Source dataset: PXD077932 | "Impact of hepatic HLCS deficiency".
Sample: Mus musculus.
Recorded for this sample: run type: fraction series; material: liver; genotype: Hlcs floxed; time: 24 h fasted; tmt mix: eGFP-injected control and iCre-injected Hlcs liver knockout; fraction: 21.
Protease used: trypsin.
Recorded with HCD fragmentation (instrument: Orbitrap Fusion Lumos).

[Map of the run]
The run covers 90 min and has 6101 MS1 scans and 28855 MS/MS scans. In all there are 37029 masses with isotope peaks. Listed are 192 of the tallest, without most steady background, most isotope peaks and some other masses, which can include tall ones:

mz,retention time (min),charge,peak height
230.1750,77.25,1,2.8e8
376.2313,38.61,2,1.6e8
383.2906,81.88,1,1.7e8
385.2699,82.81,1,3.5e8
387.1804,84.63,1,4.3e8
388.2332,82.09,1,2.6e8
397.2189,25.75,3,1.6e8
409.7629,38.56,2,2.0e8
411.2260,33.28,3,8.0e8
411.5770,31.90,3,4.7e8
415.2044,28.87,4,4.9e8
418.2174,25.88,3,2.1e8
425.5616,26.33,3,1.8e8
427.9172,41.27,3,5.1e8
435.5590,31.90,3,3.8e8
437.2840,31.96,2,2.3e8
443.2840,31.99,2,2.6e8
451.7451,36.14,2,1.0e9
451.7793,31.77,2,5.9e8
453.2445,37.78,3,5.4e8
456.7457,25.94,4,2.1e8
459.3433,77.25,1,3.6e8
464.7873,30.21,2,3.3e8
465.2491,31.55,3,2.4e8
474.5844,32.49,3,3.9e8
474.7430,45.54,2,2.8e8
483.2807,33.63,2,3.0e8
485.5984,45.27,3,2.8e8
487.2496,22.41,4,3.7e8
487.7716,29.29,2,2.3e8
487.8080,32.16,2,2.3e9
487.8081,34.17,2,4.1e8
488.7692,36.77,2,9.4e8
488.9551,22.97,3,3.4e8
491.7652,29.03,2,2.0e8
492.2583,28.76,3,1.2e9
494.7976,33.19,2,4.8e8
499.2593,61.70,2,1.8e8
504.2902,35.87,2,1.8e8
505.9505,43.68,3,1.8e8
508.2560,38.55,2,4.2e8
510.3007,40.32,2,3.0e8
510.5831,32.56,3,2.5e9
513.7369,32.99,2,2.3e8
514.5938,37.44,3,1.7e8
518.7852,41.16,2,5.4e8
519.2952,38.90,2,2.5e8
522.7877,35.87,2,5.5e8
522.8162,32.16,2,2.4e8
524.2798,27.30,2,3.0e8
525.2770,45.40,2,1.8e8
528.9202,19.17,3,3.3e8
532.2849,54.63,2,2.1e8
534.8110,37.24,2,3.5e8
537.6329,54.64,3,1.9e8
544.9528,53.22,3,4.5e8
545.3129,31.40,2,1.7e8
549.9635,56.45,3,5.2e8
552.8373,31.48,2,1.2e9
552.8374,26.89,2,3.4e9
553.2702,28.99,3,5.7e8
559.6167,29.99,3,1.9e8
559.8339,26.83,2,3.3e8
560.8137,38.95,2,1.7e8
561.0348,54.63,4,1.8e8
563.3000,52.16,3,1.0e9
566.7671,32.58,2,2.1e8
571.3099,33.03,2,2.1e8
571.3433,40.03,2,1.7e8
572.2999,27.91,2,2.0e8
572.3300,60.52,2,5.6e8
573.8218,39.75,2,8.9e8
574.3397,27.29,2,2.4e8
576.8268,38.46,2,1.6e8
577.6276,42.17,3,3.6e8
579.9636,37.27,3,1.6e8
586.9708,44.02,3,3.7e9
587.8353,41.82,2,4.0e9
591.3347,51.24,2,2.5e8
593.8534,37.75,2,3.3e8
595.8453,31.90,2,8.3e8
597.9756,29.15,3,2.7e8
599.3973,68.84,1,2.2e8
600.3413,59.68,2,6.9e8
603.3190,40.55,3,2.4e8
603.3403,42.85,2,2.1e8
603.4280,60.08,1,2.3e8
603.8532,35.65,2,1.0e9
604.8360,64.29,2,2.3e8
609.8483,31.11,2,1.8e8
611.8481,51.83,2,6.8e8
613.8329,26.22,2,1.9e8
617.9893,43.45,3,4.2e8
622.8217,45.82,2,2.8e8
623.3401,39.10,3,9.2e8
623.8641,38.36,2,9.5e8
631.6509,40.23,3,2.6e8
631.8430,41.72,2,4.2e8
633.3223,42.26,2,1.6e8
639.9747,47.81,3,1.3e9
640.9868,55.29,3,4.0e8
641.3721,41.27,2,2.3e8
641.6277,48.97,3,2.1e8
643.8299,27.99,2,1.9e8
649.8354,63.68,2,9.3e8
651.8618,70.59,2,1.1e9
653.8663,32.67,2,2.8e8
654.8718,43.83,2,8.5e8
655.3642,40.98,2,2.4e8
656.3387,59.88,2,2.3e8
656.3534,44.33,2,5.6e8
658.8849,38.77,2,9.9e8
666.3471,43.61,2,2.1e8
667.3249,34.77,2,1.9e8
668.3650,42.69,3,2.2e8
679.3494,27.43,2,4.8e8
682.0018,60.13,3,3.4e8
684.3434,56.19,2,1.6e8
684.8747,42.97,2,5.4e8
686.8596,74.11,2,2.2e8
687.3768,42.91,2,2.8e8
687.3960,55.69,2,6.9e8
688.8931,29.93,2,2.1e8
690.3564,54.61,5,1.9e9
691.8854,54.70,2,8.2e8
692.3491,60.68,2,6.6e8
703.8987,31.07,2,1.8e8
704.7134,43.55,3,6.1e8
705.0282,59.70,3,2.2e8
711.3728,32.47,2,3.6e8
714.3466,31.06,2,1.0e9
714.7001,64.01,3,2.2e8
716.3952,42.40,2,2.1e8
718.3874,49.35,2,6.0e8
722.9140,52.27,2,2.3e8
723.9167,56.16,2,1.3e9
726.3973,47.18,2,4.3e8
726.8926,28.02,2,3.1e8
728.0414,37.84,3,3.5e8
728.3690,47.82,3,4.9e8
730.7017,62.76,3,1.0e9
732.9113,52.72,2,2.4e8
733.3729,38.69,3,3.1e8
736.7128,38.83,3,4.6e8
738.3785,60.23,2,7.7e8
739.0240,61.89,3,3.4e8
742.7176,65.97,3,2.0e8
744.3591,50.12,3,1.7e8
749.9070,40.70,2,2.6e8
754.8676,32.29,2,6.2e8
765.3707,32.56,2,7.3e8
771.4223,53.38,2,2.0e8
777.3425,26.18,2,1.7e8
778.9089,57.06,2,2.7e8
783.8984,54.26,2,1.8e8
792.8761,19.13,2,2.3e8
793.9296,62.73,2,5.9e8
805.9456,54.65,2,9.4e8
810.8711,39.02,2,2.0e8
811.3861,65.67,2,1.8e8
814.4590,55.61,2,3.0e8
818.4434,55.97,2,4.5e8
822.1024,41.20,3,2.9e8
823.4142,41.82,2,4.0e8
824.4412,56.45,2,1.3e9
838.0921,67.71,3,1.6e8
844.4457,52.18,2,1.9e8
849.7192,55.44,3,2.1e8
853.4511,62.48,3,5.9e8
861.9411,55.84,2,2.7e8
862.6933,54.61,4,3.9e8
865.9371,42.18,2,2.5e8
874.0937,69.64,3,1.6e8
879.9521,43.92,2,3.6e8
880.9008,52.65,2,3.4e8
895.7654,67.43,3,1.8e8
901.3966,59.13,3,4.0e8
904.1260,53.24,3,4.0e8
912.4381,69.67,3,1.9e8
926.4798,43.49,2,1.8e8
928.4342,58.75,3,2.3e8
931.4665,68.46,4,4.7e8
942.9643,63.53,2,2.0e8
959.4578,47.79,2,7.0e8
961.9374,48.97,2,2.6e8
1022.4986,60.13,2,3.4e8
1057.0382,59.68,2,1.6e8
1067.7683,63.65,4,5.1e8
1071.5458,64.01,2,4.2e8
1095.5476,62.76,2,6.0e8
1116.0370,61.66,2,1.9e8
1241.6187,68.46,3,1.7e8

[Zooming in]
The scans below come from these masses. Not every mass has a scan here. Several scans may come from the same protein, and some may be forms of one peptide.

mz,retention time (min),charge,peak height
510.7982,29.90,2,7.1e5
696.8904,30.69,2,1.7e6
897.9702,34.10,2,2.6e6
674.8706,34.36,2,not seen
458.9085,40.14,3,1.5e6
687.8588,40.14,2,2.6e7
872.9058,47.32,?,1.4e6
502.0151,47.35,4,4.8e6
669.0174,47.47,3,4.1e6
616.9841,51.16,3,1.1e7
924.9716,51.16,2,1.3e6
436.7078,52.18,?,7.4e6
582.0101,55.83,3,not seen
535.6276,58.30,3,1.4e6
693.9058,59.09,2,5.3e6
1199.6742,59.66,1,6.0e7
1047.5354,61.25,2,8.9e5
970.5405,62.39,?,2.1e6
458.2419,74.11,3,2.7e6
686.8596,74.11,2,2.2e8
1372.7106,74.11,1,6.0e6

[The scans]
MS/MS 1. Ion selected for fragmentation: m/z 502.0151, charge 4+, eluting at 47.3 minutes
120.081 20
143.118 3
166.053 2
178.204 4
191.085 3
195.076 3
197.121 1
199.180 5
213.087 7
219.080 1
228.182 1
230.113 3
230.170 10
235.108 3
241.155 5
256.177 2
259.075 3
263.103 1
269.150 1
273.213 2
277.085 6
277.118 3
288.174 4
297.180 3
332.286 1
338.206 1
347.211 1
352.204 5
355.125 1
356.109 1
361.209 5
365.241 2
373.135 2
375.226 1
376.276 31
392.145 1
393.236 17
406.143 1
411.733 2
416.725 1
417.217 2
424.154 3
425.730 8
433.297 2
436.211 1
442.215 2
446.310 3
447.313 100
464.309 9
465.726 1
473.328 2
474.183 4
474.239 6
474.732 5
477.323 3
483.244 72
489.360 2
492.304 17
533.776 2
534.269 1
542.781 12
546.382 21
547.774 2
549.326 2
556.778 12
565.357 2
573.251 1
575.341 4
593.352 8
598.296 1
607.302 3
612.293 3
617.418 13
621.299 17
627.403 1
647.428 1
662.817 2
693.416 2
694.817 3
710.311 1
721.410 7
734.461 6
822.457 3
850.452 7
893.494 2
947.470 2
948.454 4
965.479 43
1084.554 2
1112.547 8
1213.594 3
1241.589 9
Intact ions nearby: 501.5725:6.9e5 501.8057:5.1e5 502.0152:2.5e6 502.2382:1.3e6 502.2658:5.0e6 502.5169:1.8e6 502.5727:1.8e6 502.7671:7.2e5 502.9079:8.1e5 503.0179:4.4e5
Hits: {"RVHVTQEDFEM(ox)AVAK(tmt)": 0.99}
Fragment ions: y1 (376.276), y2 (447.313), y3 (546.382), y4 (617.418), y6 (893.494), b2 (256.177), b3 (393.236), b3(2+) (197.121), b4 (492.304), b5 (593.352), b5(2+) (297.180), b6 (721.410), b6(2+) (361.209), b7 (850.452), b7(2+) (425.730), b8 (965.479), b8(2+) (483.244), b9 (1112.547), b9(2+) (556.778), b10 (1241.589), b10(2+) (621.299), b11(2+) (694.817), b2-17(2+) (120.081), b3-18 (375.226), b5-18 (575.341), b5-18(2+) (288.174), b6-18(2+) (352.204), b7-18(2+) (416.725), b7-17(2+) (417.217), b8-18 (947.470), b8-17 (948.454), b8-18(2+) (474.239), b8-17(2+) (474.732), b9-18(2+) (547.774), b10-18(2+) (612.293), a2 (228.182), a3 (365.241), a4 (464.309), a5 (565.357), a6 (693.416), a7 (822.457), a9 (1084.554), a10 (1213.594), M(ox)A-28 internal (191.085), M(ox)A internal (219.080), TQ internal (230.113), DF-28 internal (235.108), EM(ox)-18 internal (259.075), DF internal (263.103), EM(ox) internal (277.085), FE internal (277.118), QED-18 internal (355.125), QED internal (373.135), EDF internal (392.145), FEM(ox)-18 internal (406.143), FEM(ox) internal (424.154), TQED internal (474.183), tag ion (230.170)

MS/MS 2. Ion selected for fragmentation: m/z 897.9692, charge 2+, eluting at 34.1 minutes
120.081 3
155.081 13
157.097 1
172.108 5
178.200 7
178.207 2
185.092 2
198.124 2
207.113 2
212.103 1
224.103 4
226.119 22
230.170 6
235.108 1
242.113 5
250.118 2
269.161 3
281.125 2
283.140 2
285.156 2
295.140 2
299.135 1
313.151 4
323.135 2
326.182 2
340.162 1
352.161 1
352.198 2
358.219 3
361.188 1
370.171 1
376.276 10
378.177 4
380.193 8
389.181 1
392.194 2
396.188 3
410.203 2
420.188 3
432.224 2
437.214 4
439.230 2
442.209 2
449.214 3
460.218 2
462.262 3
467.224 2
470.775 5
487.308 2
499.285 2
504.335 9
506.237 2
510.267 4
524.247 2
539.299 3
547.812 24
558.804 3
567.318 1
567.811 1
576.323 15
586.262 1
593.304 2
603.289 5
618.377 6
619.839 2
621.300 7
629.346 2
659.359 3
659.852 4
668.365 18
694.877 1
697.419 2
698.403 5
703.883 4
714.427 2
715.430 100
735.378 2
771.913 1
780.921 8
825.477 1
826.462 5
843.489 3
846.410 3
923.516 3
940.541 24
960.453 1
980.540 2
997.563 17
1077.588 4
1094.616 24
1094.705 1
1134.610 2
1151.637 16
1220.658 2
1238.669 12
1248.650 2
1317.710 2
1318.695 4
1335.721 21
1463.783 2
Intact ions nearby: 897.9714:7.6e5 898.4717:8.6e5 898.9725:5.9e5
Hits: {"FSPGAPSGPGPQPNQK(tmt)": 0.99}
Fragment ions: y1 (376.276), y2 (504.335), y3 (618.377), y4 (715.430), y5 (843.489), y6 (940.541), y7 (997.563), y8 (1094.616), y8(2+) (547.812), y9 (1151.637), y9(2+) (576.323), y10 (1238.669), y10(2+) (619.839), y11 (1335.721), y11(2+) (668.365), y12(2+) (703.883), y13 (1463.783), y14(2+) (780.921), b2 (235.108), b4 (389.181), b5 (460.218), y2-17 (487.308), y4-18 (697.419), y4-17 (698.403), y5-17 (826.462), y6-17 (923.516), y7-17 (980.540), y8-17 (1077.588), y8-17(2+) (539.299), y9-17 (1134.610), y9-17(2+) (567.811), y10-18 (1220.658), y11-18 (1317.710), y11-17 (1318.695), y11-18(2+) (659.359), y11-17(2+) (659.852), y12-18(2+) (694.877), y14-18(2+) (771.913), b5-18 (442.209), a2 (207.113), a4 (361.188), a5 (432.224), PG internal (155.081), SP-28 internal (157.097), SP internal (185.092), PQ-28 internal (198.124), PN internal (212.103), SPG-18 internal (224.103), PQ internal (226.119), SPG internal (242.113), GPQ internal (283.140), SGPG internal (299.135), SPGA internal (313.151), QPN internal (340.162), PGPQ internal (380.193), PSGPG internal (396.188), PGAPS internal (410.203), PQPN internal (437.214), PGAPSG internal (467.224), imm. F (120.081), tag ion (230.170)

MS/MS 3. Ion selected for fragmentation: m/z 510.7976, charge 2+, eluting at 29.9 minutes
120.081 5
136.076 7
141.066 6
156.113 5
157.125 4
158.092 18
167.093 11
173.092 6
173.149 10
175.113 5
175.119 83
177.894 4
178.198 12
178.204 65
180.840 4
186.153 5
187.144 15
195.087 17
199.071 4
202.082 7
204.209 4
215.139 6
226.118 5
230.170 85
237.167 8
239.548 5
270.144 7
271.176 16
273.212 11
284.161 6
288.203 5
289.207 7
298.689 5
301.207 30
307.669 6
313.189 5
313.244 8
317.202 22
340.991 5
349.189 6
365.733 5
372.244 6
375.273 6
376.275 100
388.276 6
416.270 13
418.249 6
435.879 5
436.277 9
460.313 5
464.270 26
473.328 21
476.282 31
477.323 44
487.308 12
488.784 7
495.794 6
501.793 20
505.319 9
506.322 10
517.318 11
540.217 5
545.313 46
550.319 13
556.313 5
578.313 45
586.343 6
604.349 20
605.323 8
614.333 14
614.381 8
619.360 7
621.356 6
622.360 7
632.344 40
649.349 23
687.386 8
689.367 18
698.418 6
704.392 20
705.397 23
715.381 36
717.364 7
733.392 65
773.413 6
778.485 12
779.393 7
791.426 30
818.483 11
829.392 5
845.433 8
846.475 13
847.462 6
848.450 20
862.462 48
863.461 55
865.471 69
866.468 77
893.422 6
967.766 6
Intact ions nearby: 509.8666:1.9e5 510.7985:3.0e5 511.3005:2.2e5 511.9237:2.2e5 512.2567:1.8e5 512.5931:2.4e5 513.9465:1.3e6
Hits: {"(tmt)-SVESTLR": 0.98}
Fragment ions: y1 (175.119), y2 (288.203), y4 (476.282), y5 (605.323), y6 (704.392), b1 (317.202), b2 (416.270), b3 (545.313), b4 (632.344), b5 (733.392), b6 (846.475), y1-17 (158.092), y2-17 (271.176), b4-18 (614.333), b5-18 (715.381), a1 (289.207), a2 (388.276), a3 (517.318), a4 (604.349), a5 (705.397), a6 (818.483), p-18(2+) (501.793), tag ion (230.170)

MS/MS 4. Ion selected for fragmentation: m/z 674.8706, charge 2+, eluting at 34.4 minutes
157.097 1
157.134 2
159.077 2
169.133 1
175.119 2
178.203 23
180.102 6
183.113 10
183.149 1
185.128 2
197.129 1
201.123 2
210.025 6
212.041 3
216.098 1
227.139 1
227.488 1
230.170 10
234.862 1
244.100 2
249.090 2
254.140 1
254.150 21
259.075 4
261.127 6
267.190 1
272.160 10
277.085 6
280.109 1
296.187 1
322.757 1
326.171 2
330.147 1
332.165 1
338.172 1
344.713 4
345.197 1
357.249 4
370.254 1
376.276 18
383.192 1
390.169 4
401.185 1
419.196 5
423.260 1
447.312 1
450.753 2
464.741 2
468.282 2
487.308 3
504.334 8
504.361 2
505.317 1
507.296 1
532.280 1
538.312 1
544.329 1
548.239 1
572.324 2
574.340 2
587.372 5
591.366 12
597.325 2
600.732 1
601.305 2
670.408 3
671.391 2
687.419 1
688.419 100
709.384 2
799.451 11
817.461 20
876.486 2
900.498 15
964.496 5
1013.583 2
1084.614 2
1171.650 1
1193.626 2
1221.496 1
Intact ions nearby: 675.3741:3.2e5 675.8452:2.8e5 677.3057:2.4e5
Hits: {"ISALM(ox)EPSQK(tmt)": 0.99}
Fragment ions: y1 (376.276), y2 (504.334), y3 (591.366), y4 (688.419), y5 (817.461), y6 (964.496), b2 (201.123), b3 (272.160), b5 (532.280), y2-17 (487.308), y3-17 (574.340), y4-18 (670.408), y4-17 (671.391), y5-18 (799.451), y6-64 (900.498), y7-64 (1013.583), y8-64 (1084.614), y9-64 (1171.650), b2-18 (183.113), b3-18 (254.150), b5-64 (468.282), b6-64 (597.325), AL-28 internal (157.134), SA internal (159.077), AL internal (185.128), SQ internal (216.098), M(ox)E-28 internal (249.090), M(ox)E-18 internal (259.075), LM(ox) internal (261.127), M(ox)E internal (277.085), ALM(ox) internal (332.165), LM(ox)E internal (390.169), SALM(ox) internal (419.196), tag ion (230.170)

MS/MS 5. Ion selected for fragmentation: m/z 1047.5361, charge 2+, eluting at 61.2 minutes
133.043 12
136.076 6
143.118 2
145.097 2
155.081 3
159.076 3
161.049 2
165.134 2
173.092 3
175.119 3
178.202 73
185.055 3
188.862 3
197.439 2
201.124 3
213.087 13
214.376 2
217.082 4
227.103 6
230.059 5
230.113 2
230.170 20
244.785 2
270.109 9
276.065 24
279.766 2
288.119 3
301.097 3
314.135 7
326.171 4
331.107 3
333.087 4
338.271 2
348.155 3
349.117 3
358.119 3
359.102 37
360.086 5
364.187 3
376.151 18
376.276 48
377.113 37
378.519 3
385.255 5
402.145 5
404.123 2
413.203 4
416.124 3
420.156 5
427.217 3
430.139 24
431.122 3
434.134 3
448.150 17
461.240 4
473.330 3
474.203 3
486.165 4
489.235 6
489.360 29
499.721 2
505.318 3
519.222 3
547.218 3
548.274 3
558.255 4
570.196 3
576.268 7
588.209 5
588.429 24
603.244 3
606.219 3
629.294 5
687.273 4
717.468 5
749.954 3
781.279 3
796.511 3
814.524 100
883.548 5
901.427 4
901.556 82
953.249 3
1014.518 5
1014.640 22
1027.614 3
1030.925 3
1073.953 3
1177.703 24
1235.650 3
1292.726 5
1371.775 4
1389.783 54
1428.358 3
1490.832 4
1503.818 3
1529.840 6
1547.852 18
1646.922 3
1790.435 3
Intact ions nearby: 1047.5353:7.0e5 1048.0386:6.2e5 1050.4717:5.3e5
Hits: {"C(cam)DTAVGTPDYISPEVLK(tmt)": 0.99}
Fragment ions: y1 (376.276), y2 (489.360), y3 (588.429), y4 (717.468), y5 (814.524), y6 (901.556), y7 (1014.640), y8 (1177.703), y9 (1292.726), y10 (1389.783), y11 (1490.832), y12 (1547.852), y13 (1646.922), b2 (276.065), b3 (377.113), b4 (448.150), b5 (547.218), y5-18 (796.511), y6-18 (883.548), y10-18 (1371.775), y12-18 (1529.840), b3-18 (359.102), b4-18 (430.139), b7-18 (687.273), a1 (133.043), a3 (349.117), a4 (420.156), a5 (519.222), TA-28 internal (145.097), TA-18 internal (155.081), GT internal (159.076), TA internal (173.092), IS internal (201.124), PD internal (213.087), DT internal (217.082), PE internal (227.103), DTA-18 internal (270.109), DTA internal (288.119), TPD internal (314.135), PEV internal (326.171), YIS internal (364.187), PDY internal (376.151), SPEV internal (413.203), ISPE internal (427.217), YISP internal (461.240), PDYI internal (489.235), PDYIS internal (576.268), imm. Y (136.076), tag ion (230.170)

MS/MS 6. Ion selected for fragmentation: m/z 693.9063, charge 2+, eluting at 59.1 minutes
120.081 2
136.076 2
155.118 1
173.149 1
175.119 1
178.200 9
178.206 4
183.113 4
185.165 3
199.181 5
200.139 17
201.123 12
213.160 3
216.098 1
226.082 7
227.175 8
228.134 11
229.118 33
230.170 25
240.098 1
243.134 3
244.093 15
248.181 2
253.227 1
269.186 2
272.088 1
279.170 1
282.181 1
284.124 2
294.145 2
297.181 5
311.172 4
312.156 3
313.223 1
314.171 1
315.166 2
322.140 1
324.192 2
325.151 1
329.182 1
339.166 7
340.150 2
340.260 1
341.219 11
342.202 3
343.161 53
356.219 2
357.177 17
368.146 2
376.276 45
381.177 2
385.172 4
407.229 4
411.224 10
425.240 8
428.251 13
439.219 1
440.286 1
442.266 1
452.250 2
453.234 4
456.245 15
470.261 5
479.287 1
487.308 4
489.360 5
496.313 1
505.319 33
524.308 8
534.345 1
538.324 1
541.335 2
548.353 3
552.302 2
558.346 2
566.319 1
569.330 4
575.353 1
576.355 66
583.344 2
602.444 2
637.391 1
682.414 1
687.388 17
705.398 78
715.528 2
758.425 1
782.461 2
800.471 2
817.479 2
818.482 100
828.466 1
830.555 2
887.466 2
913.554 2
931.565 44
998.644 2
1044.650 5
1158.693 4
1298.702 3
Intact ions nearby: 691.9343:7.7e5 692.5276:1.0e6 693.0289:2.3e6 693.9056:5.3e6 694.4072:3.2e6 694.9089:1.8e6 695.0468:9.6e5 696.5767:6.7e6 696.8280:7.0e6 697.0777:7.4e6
Hits: {"VENLLLEAEK(tmt)": 0.99}
Fragment ions: y1 (376.276), y2 (505.319), y3 (576.355), y4 (705.398), y5 (818.482), y6 (931.565), y7 (1044.650), y8 (1158.693), b2 (229.118), b3 (343.161), b4 (456.245), b5 (569.330), b6 (682.414), y2-18 (487.308), y3-18 (558.346), y4-18 (687.388), y5-18 (800.471), y6-18 (913.554), b3-18 (325.151), b4-17 (439.219), b5-17 (552.302), a2 (201.123), a3 (315.166), a4 (428.251), a5 (541.335), LL-28 internal (199.181), NL-28 internal (200.139), EN-28 internal (216.098), EN-18 internal (226.082), LL internal (227.175), NL internal (228.134), LE internal (243.134), EN internal (244.093), LEA internal (314.171), ENL-18 internal (339.166), LLL internal (340.260), NLL internal (341.219), LLE internal (356.219), ENL internal (357.177), ENLL internal (470.261), tag ion (230.170)

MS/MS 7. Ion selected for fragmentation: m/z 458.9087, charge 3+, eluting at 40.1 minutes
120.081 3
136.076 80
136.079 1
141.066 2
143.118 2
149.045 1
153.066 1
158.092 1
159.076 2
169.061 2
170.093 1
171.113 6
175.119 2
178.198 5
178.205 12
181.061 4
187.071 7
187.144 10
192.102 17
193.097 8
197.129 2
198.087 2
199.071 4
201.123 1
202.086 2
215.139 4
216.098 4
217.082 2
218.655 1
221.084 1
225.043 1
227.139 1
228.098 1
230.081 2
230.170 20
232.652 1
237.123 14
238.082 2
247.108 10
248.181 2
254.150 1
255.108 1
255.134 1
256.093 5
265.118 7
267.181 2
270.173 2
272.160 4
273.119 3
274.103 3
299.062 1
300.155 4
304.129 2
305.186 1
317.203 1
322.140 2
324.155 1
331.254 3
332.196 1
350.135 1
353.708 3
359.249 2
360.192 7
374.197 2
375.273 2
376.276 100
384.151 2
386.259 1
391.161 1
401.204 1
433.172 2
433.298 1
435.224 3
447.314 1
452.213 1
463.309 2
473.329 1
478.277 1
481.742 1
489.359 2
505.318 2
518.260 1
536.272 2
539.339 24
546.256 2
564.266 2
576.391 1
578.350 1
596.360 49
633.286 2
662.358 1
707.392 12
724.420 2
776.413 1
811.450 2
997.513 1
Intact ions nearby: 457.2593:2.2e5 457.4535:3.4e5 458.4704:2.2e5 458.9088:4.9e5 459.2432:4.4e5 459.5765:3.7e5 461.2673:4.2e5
Hits: {"YTLGESQGYK(tmt)": 0.99}
Fragment ions: y1 (376.276), y2 (539.339), y2(2+) (270.173), y3 (596.360), y4 (724.420), y5 (811.450), y7 (997.513), b2 (265.118), b4 (435.224), b5 (564.266), y1-17 (359.249), y3-18 (578.350), y4-17 (707.392), b2-18 (247.108), b3-18 (360.192), b5-18 (546.256), b6-18 (633.286), a2 (237.123), a5 (536.272), LG-28 internal (143.118), GE-28 internal (159.076), GE-18 internal (169.061), LG internal (171.113), GE internal (187.071), TL-28 internal (187.144), TL-18 internal (197.129), SQ-18 internal (198.087), ES-18 internal (199.071), TL internal (215.139), SQ internal (216.098), ES internal (217.082), TLG-18 internal (254.150), SQG-18 internal (255.108), GES-18 internal (256.093), TLG internal (272.160), SQG internal (273.119), GES internal (274.103), LGE internal (300.155), TLGE internal (401.204), imm. Y (136.076), tag ion (230.170)

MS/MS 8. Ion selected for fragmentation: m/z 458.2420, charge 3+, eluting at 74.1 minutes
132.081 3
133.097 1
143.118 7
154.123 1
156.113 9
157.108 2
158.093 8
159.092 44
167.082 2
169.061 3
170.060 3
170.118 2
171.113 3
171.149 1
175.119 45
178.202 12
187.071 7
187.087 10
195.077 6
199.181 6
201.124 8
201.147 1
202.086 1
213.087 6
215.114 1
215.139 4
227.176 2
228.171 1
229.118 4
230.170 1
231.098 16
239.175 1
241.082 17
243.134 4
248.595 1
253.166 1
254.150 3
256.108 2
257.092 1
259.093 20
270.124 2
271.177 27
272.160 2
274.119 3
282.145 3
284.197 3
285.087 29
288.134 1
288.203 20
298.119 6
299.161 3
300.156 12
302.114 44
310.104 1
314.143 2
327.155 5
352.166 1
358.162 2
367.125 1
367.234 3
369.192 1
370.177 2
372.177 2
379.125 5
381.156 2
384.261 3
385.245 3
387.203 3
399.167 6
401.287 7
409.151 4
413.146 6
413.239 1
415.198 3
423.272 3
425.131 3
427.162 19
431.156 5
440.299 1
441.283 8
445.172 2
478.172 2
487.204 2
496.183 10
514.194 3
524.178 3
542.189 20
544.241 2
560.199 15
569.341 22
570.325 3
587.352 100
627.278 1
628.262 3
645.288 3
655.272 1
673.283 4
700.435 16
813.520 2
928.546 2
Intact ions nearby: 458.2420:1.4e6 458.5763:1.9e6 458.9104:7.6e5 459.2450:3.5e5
Hits: {"EEWDIIEGLIR": 0.99}
Fragment ions: y1 (175.119), y2 (288.203), y3 (401.287), y3(2+) (201.147), y5 (587.352), y6 (700.435), y7 (813.520), y8 (928.546), b2 (259.093), b3 (445.172), b4 (560.199), b5 (673.283), y1-18 (157.108), y1-17 (158.093), y2-17 (271.177), y3-17 (384.261), y4-18 (440.299), y4-17 (441.283), y5-18 (569.341), y5-17 (570.325), b2-18 (241.082), b3-18 (427.162), b4-18 (542.189), b5-18 (655.272), a2 (231.098), a5 (645.288), GL-28 internal (143.118), EG-18 internal (169.061), GL internal (171.113), EG internal (187.071), II-28 internal (199.181), DI-28 internal (201.124), IE-28 internal (215.139), II internal (227.176), DI internal (229.118), IE internal (243.134), WD-28 internal (274.119), IEG-18 internal (282.145), GLI internal (284.197), IEG internal (300.156), WD internal (302.114), EWD-18 internal (413.146), IIEG internal (413.239), WDI internal (415.198), EWD internal (431.156), EWDI internal (544.241), imm. W (159.092)

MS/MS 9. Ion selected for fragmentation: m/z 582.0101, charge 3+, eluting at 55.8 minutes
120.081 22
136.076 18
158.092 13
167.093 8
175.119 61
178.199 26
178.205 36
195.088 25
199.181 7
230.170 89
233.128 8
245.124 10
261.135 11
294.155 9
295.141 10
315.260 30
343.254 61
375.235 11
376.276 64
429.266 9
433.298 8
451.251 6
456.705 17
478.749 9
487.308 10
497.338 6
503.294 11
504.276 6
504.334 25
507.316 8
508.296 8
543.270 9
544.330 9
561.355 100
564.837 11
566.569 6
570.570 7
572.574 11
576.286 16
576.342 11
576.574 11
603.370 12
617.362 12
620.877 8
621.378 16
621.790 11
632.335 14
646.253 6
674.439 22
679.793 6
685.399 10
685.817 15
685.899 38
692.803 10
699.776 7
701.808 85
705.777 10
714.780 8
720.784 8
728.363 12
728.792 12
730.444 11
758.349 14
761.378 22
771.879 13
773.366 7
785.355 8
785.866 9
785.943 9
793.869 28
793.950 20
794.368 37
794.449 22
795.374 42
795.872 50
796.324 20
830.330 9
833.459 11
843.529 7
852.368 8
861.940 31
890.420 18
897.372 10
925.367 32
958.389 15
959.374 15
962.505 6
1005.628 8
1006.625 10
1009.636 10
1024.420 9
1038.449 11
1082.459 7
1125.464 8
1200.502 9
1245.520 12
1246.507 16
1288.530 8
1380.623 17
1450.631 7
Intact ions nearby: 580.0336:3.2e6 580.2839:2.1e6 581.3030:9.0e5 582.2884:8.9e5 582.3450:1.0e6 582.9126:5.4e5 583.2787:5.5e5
Hits: {"(tmt)-KREEELLLEISR": 0.70, "K(tmt)REEELLLEISR": 0.10}
The site of the modification is ambiguous.
Fragment ions (best match): y1 (175.119), y3 (375.235), y4 (504.276), y5 (617.362), y6 (730.444), y7 (843.529), b5(2+) (451.251), b8(2+) (620.877), b9(2+) (685.399), y1-17 (158.092), y2-17 (245.124), b2-17 (497.338), tag ion (230.170)

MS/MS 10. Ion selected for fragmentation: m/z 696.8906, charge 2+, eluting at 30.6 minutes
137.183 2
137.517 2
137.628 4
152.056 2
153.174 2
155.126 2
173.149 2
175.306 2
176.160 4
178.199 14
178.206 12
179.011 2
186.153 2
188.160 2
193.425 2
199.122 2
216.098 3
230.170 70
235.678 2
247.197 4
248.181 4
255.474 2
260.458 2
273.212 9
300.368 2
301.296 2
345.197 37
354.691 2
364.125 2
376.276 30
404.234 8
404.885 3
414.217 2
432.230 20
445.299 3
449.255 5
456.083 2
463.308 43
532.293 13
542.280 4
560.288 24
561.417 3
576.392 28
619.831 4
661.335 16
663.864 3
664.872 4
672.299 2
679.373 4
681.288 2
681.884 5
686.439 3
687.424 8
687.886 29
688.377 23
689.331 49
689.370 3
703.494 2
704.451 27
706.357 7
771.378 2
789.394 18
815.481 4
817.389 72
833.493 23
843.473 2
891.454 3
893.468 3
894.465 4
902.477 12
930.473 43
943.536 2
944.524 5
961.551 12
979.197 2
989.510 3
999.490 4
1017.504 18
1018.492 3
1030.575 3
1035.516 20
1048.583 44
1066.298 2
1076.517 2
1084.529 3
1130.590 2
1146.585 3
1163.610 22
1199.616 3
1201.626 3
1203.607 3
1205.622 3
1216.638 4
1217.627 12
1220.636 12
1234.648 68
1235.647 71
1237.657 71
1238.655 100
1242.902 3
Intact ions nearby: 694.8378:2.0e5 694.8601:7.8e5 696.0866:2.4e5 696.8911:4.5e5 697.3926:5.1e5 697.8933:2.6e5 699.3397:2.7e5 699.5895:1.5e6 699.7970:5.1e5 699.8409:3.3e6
Hits: {"(tmt)-DSQEQLSK(tmt)": 0.99}
Fragment ions: y1 (376.276), y2 (463.308), y3 (576.392), y4 (704.451), y5 (833.493), y6 (961.551), y7 (1048.583), b1 (345.197), b2 (432.230), b3 (560.288), b4 (689.331), b5 (817.389), b6 (930.473), b7 (1017.504), y2-18 (445.299), y4-18 (686.439), y4-17 (687.424), y5-18 (815.481), y6-18 (943.536), y6-17 (944.524), y7-18 (1030.575), b2-18 (414.217), b3-18 (542.280), b4-17 (672.299), b7-18 (999.490), a2 (404.234), a3 (532.293), a4 (661.335), a5 (789.394), a6 (902.477), a7 (989.510), p-18(2+) (687.886), p-17(2+) (688.377), SQ internal (216.098), tag ion (230.170)

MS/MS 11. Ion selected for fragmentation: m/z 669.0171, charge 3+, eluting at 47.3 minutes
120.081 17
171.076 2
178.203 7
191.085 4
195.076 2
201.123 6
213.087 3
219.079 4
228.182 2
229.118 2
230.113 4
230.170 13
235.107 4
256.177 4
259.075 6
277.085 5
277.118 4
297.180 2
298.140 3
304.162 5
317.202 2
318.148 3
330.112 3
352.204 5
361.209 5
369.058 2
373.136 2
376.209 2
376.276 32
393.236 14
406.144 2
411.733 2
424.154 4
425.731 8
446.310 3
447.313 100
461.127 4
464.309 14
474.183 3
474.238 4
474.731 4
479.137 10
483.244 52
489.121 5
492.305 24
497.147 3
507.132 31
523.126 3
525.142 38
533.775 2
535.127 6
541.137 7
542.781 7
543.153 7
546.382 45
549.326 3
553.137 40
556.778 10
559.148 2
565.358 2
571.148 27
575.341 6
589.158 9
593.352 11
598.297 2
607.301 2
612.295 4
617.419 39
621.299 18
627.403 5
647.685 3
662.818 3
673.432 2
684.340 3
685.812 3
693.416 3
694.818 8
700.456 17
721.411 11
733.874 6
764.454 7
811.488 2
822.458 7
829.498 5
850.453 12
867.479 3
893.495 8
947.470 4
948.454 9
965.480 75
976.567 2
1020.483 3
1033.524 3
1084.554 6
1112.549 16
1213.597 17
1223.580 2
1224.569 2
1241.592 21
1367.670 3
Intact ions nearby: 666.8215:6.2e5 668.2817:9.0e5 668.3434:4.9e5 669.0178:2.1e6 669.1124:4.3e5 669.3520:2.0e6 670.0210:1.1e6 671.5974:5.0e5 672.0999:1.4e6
The same neutral mass as scan 1, in a different charge state and at about the same time. Recurring here: that scan's b10, b10(2+), b11(2+), y1, y2, y3, y4 and y6.
Hits: {"RVHVTQEDFEM(ox)AVAK(tmt)": 0.99}
Fragment ions: y1 (376.276), y2 (447.313), y3 (546.382), y4 (617.419), y5 (764.454), y6 (893.495), b2 (256.177), b3 (393.236), b4 (492.305), b5 (593.352), b5(2+) (297.180), b6 (721.411), b6(2+) (361.209), b7 (850.453), b7(2+) (425.731), b8 (965.480), b8(2+) (483.244), b9 (1112.549), b9(2+) (556.778), b10 (1241.592), b10(2+) (621.299), b11(2+) (694.818), y5-64 (700.456), y6-64 (829.498), y7-64 (976.567), b2-17(2+) (120.081), b3-17 (376.209), b5-18 (575.341), b6-18(2+) (352.204), b8-18 (947.470), b8-17 (948.454), b8-18(2+) (474.238), b8-17(2+) (474.731), b10-18 (1223.580), b10-17 (1224.569), b10-18(2+) (612.295), b11-18(2+) (685.812), a2 (228.182), a4 (464.309), a5 (565.358), a6 (693.416), a7 (822.458), a9 (1084.554), a10 (1213.597), p-64(3+) (647.685), M(ox)A-28 internal (191.085), VT internal (201.123), M(ox)A internal (219.079), TQ internal (230.113), EM(ox)-18 internal (259.075), EM(ox) internal (277.085), FE internal (277.118), M(ox)AV internal (318.148), QED internal (373.136), FEM(ox)-18 internal (406.144), FEM(ox) internal (424.154), TQED internal (474.183), tag ion (230.170)

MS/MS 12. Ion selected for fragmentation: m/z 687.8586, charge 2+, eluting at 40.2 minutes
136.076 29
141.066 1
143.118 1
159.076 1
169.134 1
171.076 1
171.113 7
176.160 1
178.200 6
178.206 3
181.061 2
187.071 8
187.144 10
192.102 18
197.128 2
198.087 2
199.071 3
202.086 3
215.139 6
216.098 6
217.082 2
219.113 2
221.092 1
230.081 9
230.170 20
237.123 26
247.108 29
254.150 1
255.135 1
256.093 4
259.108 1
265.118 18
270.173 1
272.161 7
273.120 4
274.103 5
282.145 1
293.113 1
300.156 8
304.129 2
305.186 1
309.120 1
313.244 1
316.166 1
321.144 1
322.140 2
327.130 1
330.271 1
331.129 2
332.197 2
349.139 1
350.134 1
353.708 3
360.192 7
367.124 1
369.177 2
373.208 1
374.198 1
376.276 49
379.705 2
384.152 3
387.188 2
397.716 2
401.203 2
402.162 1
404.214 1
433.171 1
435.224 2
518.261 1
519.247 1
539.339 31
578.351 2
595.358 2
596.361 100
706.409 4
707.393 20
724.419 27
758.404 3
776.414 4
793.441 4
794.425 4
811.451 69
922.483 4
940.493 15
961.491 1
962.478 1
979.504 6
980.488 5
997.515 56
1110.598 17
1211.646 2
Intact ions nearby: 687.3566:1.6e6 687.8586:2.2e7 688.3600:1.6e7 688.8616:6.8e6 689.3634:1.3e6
The same neutral mass as scan 7, at another charge and at about the same time. Shared peaks include scan 7's b2, b4, y1, y2, y3, y4, y5 and y7.
Hits: {"YTLGESQGYK(tmt)": 0.99}
Fragment ions: y1 (376.276), y2 (539.339), y3 (596.361), y4 (724.419), y5 (811.451), y6 (940.493), y7 (997.515), y8 (1110.598), y9 (1211.646), b2 (265.118), b4 (435.224), y3-18 (578.351), y4-18 (706.409), y4-17 (707.393), y5-18 (793.441), y5-17 (794.425), y5-17(2+) (397.716), y6-18 (922.483), y7-18 (979.504), y7-17 (980.488), b2-18 (247.108), b3-18 (360.192), a2 (237.123), LG-28 internal (143.118), GE-28 internal (159.076), LG internal (171.113), GE internal (187.071), TL-28 internal (187.144), TL-18 internal (197.128), SQ-18 internal (198.087), ES-18 internal (199.071), TL internal (215.139), SQ internal (216.098), ES internal (217.082), GY internal (221.092), TLG-18 internal (254.150), GES-18 internal (256.093), TLG internal (272.161), SQG internal (273.120), GES internal (274.103), LGE-18 internal (282.145), LGE internal (300.156), LGES internal (387.188), TLGE internal (401.203), GESQ internal (402.162), imm. Y (136.076), tag ion (230.170)

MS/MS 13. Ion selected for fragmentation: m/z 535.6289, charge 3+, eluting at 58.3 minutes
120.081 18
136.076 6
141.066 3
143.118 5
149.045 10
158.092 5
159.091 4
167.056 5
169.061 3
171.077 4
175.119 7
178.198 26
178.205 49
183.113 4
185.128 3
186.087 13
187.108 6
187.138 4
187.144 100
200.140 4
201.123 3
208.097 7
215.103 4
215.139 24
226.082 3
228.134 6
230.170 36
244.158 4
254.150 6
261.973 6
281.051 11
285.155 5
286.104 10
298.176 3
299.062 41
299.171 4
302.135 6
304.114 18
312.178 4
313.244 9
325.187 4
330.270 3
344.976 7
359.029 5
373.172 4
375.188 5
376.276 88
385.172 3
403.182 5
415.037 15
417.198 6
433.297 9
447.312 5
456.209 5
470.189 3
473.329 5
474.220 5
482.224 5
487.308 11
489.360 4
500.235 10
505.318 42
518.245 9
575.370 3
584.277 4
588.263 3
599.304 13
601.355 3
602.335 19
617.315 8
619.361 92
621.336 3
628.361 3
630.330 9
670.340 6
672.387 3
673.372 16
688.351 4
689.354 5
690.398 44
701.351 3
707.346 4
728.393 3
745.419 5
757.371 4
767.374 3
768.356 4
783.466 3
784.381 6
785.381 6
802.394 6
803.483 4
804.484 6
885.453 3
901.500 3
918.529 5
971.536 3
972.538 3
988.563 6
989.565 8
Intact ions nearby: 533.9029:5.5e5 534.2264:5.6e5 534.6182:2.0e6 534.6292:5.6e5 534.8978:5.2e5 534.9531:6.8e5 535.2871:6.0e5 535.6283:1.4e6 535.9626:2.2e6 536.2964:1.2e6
Hits: {"TLTSDVANLANEK(tmt)": 0.99}
Fragment ions: y1 (376.276), y2 (505.318), y3 (619.361), y4 (690.398), y5 (803.483), y7 (988.563), b2 (215.139), b5 (518.245), b6 (617.315), b7 (688.351), b8 (802.394), y2-18 (487.308), y2-18(2+) (244.158), y3-18 (601.355), y3-17 (602.335), y4-18 (672.387), y4-17 (673.372), y7-17 (971.536), b3-18 (298.176), b5-18 (500.235), b6-18 (599.304), b7-18 (670.340), b8-18 (784.381), a2 (187.144), AN-28 internal (158.092), LA internal (185.128), AN internal (186.087), DV-28 internal (187.108), NL-28 internal (200.140), DV internal (215.103), NL internal (228.134), VAN internal (285.155), TSD-18 internal (286.104), ANL internal (299.171), SDV internal (302.135), TSD internal (304.114), SDVA internal (373.172), TSDV internal (403.182), LTSD internal (417.198), tag ion (230.170), b8-18 isotope (785.381), y7-17 isotope (972.538)

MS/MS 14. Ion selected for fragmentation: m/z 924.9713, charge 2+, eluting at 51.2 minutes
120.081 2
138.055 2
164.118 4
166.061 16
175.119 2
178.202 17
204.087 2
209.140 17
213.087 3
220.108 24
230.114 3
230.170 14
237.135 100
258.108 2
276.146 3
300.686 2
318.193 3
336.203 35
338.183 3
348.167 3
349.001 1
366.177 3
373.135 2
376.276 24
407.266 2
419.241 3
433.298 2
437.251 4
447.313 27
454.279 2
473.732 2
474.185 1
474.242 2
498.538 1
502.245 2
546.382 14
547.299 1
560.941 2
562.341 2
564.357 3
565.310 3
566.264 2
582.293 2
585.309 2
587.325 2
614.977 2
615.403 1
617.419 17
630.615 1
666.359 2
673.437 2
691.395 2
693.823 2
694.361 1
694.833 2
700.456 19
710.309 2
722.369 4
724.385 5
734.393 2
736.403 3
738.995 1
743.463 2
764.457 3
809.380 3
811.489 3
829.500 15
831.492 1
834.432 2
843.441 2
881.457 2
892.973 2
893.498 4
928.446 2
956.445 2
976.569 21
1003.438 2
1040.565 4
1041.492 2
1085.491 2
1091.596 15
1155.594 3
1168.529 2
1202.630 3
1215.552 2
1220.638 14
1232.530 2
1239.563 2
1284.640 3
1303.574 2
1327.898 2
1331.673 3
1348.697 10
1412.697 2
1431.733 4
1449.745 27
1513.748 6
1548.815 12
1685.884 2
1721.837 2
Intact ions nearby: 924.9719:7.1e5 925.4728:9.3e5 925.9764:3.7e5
Compared with scan 11, the neutral mass is about 156.10 Da lighter. Shared peaks include scan 11's y1, y2, y3, y4, y5 and y6. Shifted by that mass: scan 11's b3 to 237.135 (b2 here), b4 to 336.203 (b3 here), b5 to 437.251 (b4 here), b6 to 565.310 (b5 here), b8 to 809.380 (b7 here).
Hits: {"VHVTQEDFEM(ox)AVAK(tmt)": 0.99}
Fragment ions: y1 (376.276), y2 (447.313), y3 (546.382), y4 (617.419), y5 (764.457), y6 (893.498), y7 (1040.565), y8 (1155.594), y9 (1284.640), y10 (1412.697), y11 (1513.748), b2 (237.135), b3 (336.203), b4 (437.251), b5 (565.310), b7 (809.380), b8 (956.445), b9 (1085.491), b10 (1232.530), b11 (1303.574), y5-64 (700.456), y6-64 (829.500), y7-64 (976.569), y8-64 (1091.596), y9-64 (1220.638), y10-64 (1348.697), y11-64 (1449.745), y12-64 (1548.815), b3-18 (318.193), b4-18 (419.241), b5-18 (547.299), b10-64 (1168.529), b11-64 (1239.563), a2 (209.140), p-64(2+) (892.973), TQ internal (230.114), QE internal (258.108), HVT internal (338.183), QED internal (373.135), TQED internal (474.185), imm. F (120.081), tag ion (230.170)

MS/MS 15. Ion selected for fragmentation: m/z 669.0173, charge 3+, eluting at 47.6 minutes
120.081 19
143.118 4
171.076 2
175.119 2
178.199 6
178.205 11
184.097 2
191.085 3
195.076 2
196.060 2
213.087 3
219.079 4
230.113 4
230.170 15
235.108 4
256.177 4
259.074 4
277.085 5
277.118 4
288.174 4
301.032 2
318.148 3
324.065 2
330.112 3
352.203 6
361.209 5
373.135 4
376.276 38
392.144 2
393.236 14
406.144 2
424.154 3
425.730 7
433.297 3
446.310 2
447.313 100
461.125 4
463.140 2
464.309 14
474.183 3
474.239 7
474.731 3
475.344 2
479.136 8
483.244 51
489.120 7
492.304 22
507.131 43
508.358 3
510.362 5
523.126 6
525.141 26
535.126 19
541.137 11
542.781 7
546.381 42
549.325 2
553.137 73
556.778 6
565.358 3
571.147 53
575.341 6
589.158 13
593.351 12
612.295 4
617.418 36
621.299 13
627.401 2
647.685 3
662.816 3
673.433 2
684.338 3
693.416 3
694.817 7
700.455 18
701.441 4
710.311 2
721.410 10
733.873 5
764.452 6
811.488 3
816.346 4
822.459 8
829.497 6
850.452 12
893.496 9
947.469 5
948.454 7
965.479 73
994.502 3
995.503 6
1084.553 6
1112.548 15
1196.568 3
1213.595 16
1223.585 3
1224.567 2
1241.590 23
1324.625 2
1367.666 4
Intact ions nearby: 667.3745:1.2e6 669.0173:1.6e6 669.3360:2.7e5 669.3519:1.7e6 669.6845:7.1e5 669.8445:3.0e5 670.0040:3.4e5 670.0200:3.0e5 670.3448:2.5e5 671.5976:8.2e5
Same precursor as scan 11 and at about the same time. Recurring here: that scan's b10(2+), b11(2+), y1, y2, y3, y4, y5 and y6.
Hits: {"RVHVTQEDFEM(ox)AVAK(tmt)": 0.99}
Fragment ions: y1 (376.276), y2 (447.313), y3 (546.381), y4 (617.418), y5 (764.452), y6 (893.496), b2 (256.177), b3 (393.236), b4 (492.304), b5 (593.351), b6 (721.410), b6(2+) (361.209), b7 (850.452), b7(2+) (425.730), b8 (965.479), b8(2+) (483.244), b9 (1112.548), b9(2+) (556.778), b10 (1241.590), b10(2+) (621.299), b11(2+) (694.817), y5-64 (700.455), y6-64 (829.497), b2-17(2+) (120.081), b5-18 (575.341), b5-18(2+) (288.174), b6-18(2+) (352.203), b8-18 (947.469), b8-17 (948.454), b8-18(2+) (474.239), b8-17(2+) (474.731), b10-18 (1223.585), b10-17 (1224.567), b10-18(2+) (612.295), b11-64 (1324.625), a4 (464.309), a5 (565.358), a6 (693.416), a7 (822.459), a9 (1084.553), a10 (1213.595), p-64(3+) (647.685), M(ox)A-28 internal (191.085), M(ox)A internal (219.079), TQ internal (230.113), EM(ox)-18 internal (259.074), EM(ox) internal (277.085), FE internal (277.118), M(ox)AV internal (318.148), QED internal (373.135), EDF internal (392.144), FEM(ox)-18 internal (406.144), FEM(ox) internal (424.154), TQED internal (474.183), tag ion (230.170)

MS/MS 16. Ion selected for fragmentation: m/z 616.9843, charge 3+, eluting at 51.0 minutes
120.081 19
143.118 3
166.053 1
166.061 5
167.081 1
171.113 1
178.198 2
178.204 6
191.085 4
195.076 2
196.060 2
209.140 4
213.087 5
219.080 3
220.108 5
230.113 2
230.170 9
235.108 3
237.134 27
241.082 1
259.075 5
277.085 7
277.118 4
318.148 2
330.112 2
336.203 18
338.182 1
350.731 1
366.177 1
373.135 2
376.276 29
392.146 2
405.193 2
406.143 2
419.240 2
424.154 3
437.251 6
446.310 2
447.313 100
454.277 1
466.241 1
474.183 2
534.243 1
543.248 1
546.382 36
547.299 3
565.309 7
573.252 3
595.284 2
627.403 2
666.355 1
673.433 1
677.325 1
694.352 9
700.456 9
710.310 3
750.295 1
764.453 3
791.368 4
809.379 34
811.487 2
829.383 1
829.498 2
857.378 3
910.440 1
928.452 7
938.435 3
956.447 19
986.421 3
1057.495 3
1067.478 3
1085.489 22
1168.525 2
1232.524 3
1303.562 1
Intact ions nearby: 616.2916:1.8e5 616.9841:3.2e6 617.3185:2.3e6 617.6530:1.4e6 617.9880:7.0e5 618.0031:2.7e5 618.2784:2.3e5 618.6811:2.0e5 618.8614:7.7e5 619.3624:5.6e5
The same neutral mass as scan 14, in a different charge state and at about the same time. Shared peaks include that scan's b8, b9, b10, b11, y1, y2, y3 and y5.
Hits: {"VHVTQEDFEM(ox)AVAK(tmt)": 0.99}
Fragment ions: y1 (376.276), y2 (447.313), y3 (546.382), y5 (764.453), b2 (237.134), b3 (336.203), b4 (437.251), b5 (565.309), b6 (694.352), b7 (809.379), b7(2+) (405.193), b8 (956.447), b9 (1085.489), b9(2+) (543.248), b10 (1232.524), b11 (1303.562), y5-64 (700.456), y6-64 (829.498), b4-18 (419.240), b5-18 (547.299), b6-17 (677.325), b7-18 (791.368), b8-18 (938.435), b9-18 (1067.478), b9-18(2+) (534.243), b10-64 (1168.525), a2 (209.140), a6 (666.355), a8 (928.452), a9 (1057.495), AV-28 internal (143.118), AV internal (171.113), M(ox)A-28 internal (191.085), M(ox)A internal (219.080), TQ internal (230.113), EM(ox)-18 internal (259.075), EM(ox) internal (277.085), FE internal (277.118), M(ox)AV internal (318.148), HVT internal (338.182), QED internal (373.135), EDF internal (392.146), FEM(ox)-18 internal (406.143), FEM(ox) internal (424.154), HVTQ internal (466.241), TQED internal (474.183), imm. F (120.081), tag ion (230.170)

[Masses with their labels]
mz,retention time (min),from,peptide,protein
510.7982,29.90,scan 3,(tmt)-SVESTLR,Rock2
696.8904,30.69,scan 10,(tmt)-DSQEQLSK(tmt),Rock2
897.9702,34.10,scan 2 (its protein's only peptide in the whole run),FSPGAPSGPGPQPNQK(tmt),Zyx (rests on one peptide)
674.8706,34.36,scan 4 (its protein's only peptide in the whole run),ISALM(ox)EPSQK(tmt),Tns3 (rests on one peptide)
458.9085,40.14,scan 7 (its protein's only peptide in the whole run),YTLGESQGYK(tmt),Lta4h (rests on one peptide)
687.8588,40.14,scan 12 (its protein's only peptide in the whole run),YTLGESQGYK(tmt),Lta4h (rests on one peptide)
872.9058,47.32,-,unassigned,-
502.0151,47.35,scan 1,RVHVTQEDFEM(ox)AVAK(tmt),Psmc5
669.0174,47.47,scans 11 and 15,RVHVTQEDFEM(ox)AVAK(tmt),Psmc5
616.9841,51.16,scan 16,VHVTQEDFEM(ox)AVAK(tmt),Psmc5
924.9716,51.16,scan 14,VHVTQEDFEM(ox)AVAK(tmt),Psmc5
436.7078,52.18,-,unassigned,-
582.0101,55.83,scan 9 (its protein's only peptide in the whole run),(tmt)-KREEELLLEISR (uncertain),"Chkb, if the peptide is right (rests on one peptide)"
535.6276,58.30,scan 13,TLTSDVANLANEK(tmt),Rock2
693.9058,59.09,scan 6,VENLLLEAEK(tmt),Rock2
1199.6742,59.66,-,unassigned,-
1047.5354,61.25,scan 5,C(cam)DTAVGTPDYISPEVLK(tmt),Rock2 (or a close relative)
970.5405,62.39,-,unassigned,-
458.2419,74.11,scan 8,EEWDIIEGLIR,Decr1
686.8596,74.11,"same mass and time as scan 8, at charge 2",EEWDIIEGLIR,Decr1
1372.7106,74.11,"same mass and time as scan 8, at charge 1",EEWDIIEGLIR,Decr1

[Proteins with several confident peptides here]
- Scans 1, 11, 14, 15 and 16: 2 peptides of 26S proteasome regulatory subunit 8 (Psmc5, P62196). These scans cover residues 375-389 of its 406 residues.
- Scans 3, 5, 6, 10 and 13: 5 peptides of Rho-associated protein kinase 2 (Rock2, P70336). These scans cover residues 247-263, 493-499, 750-759, 977-989 and 998-1005 of its 1388 residues. 1 of the peptides could also come from a close relative.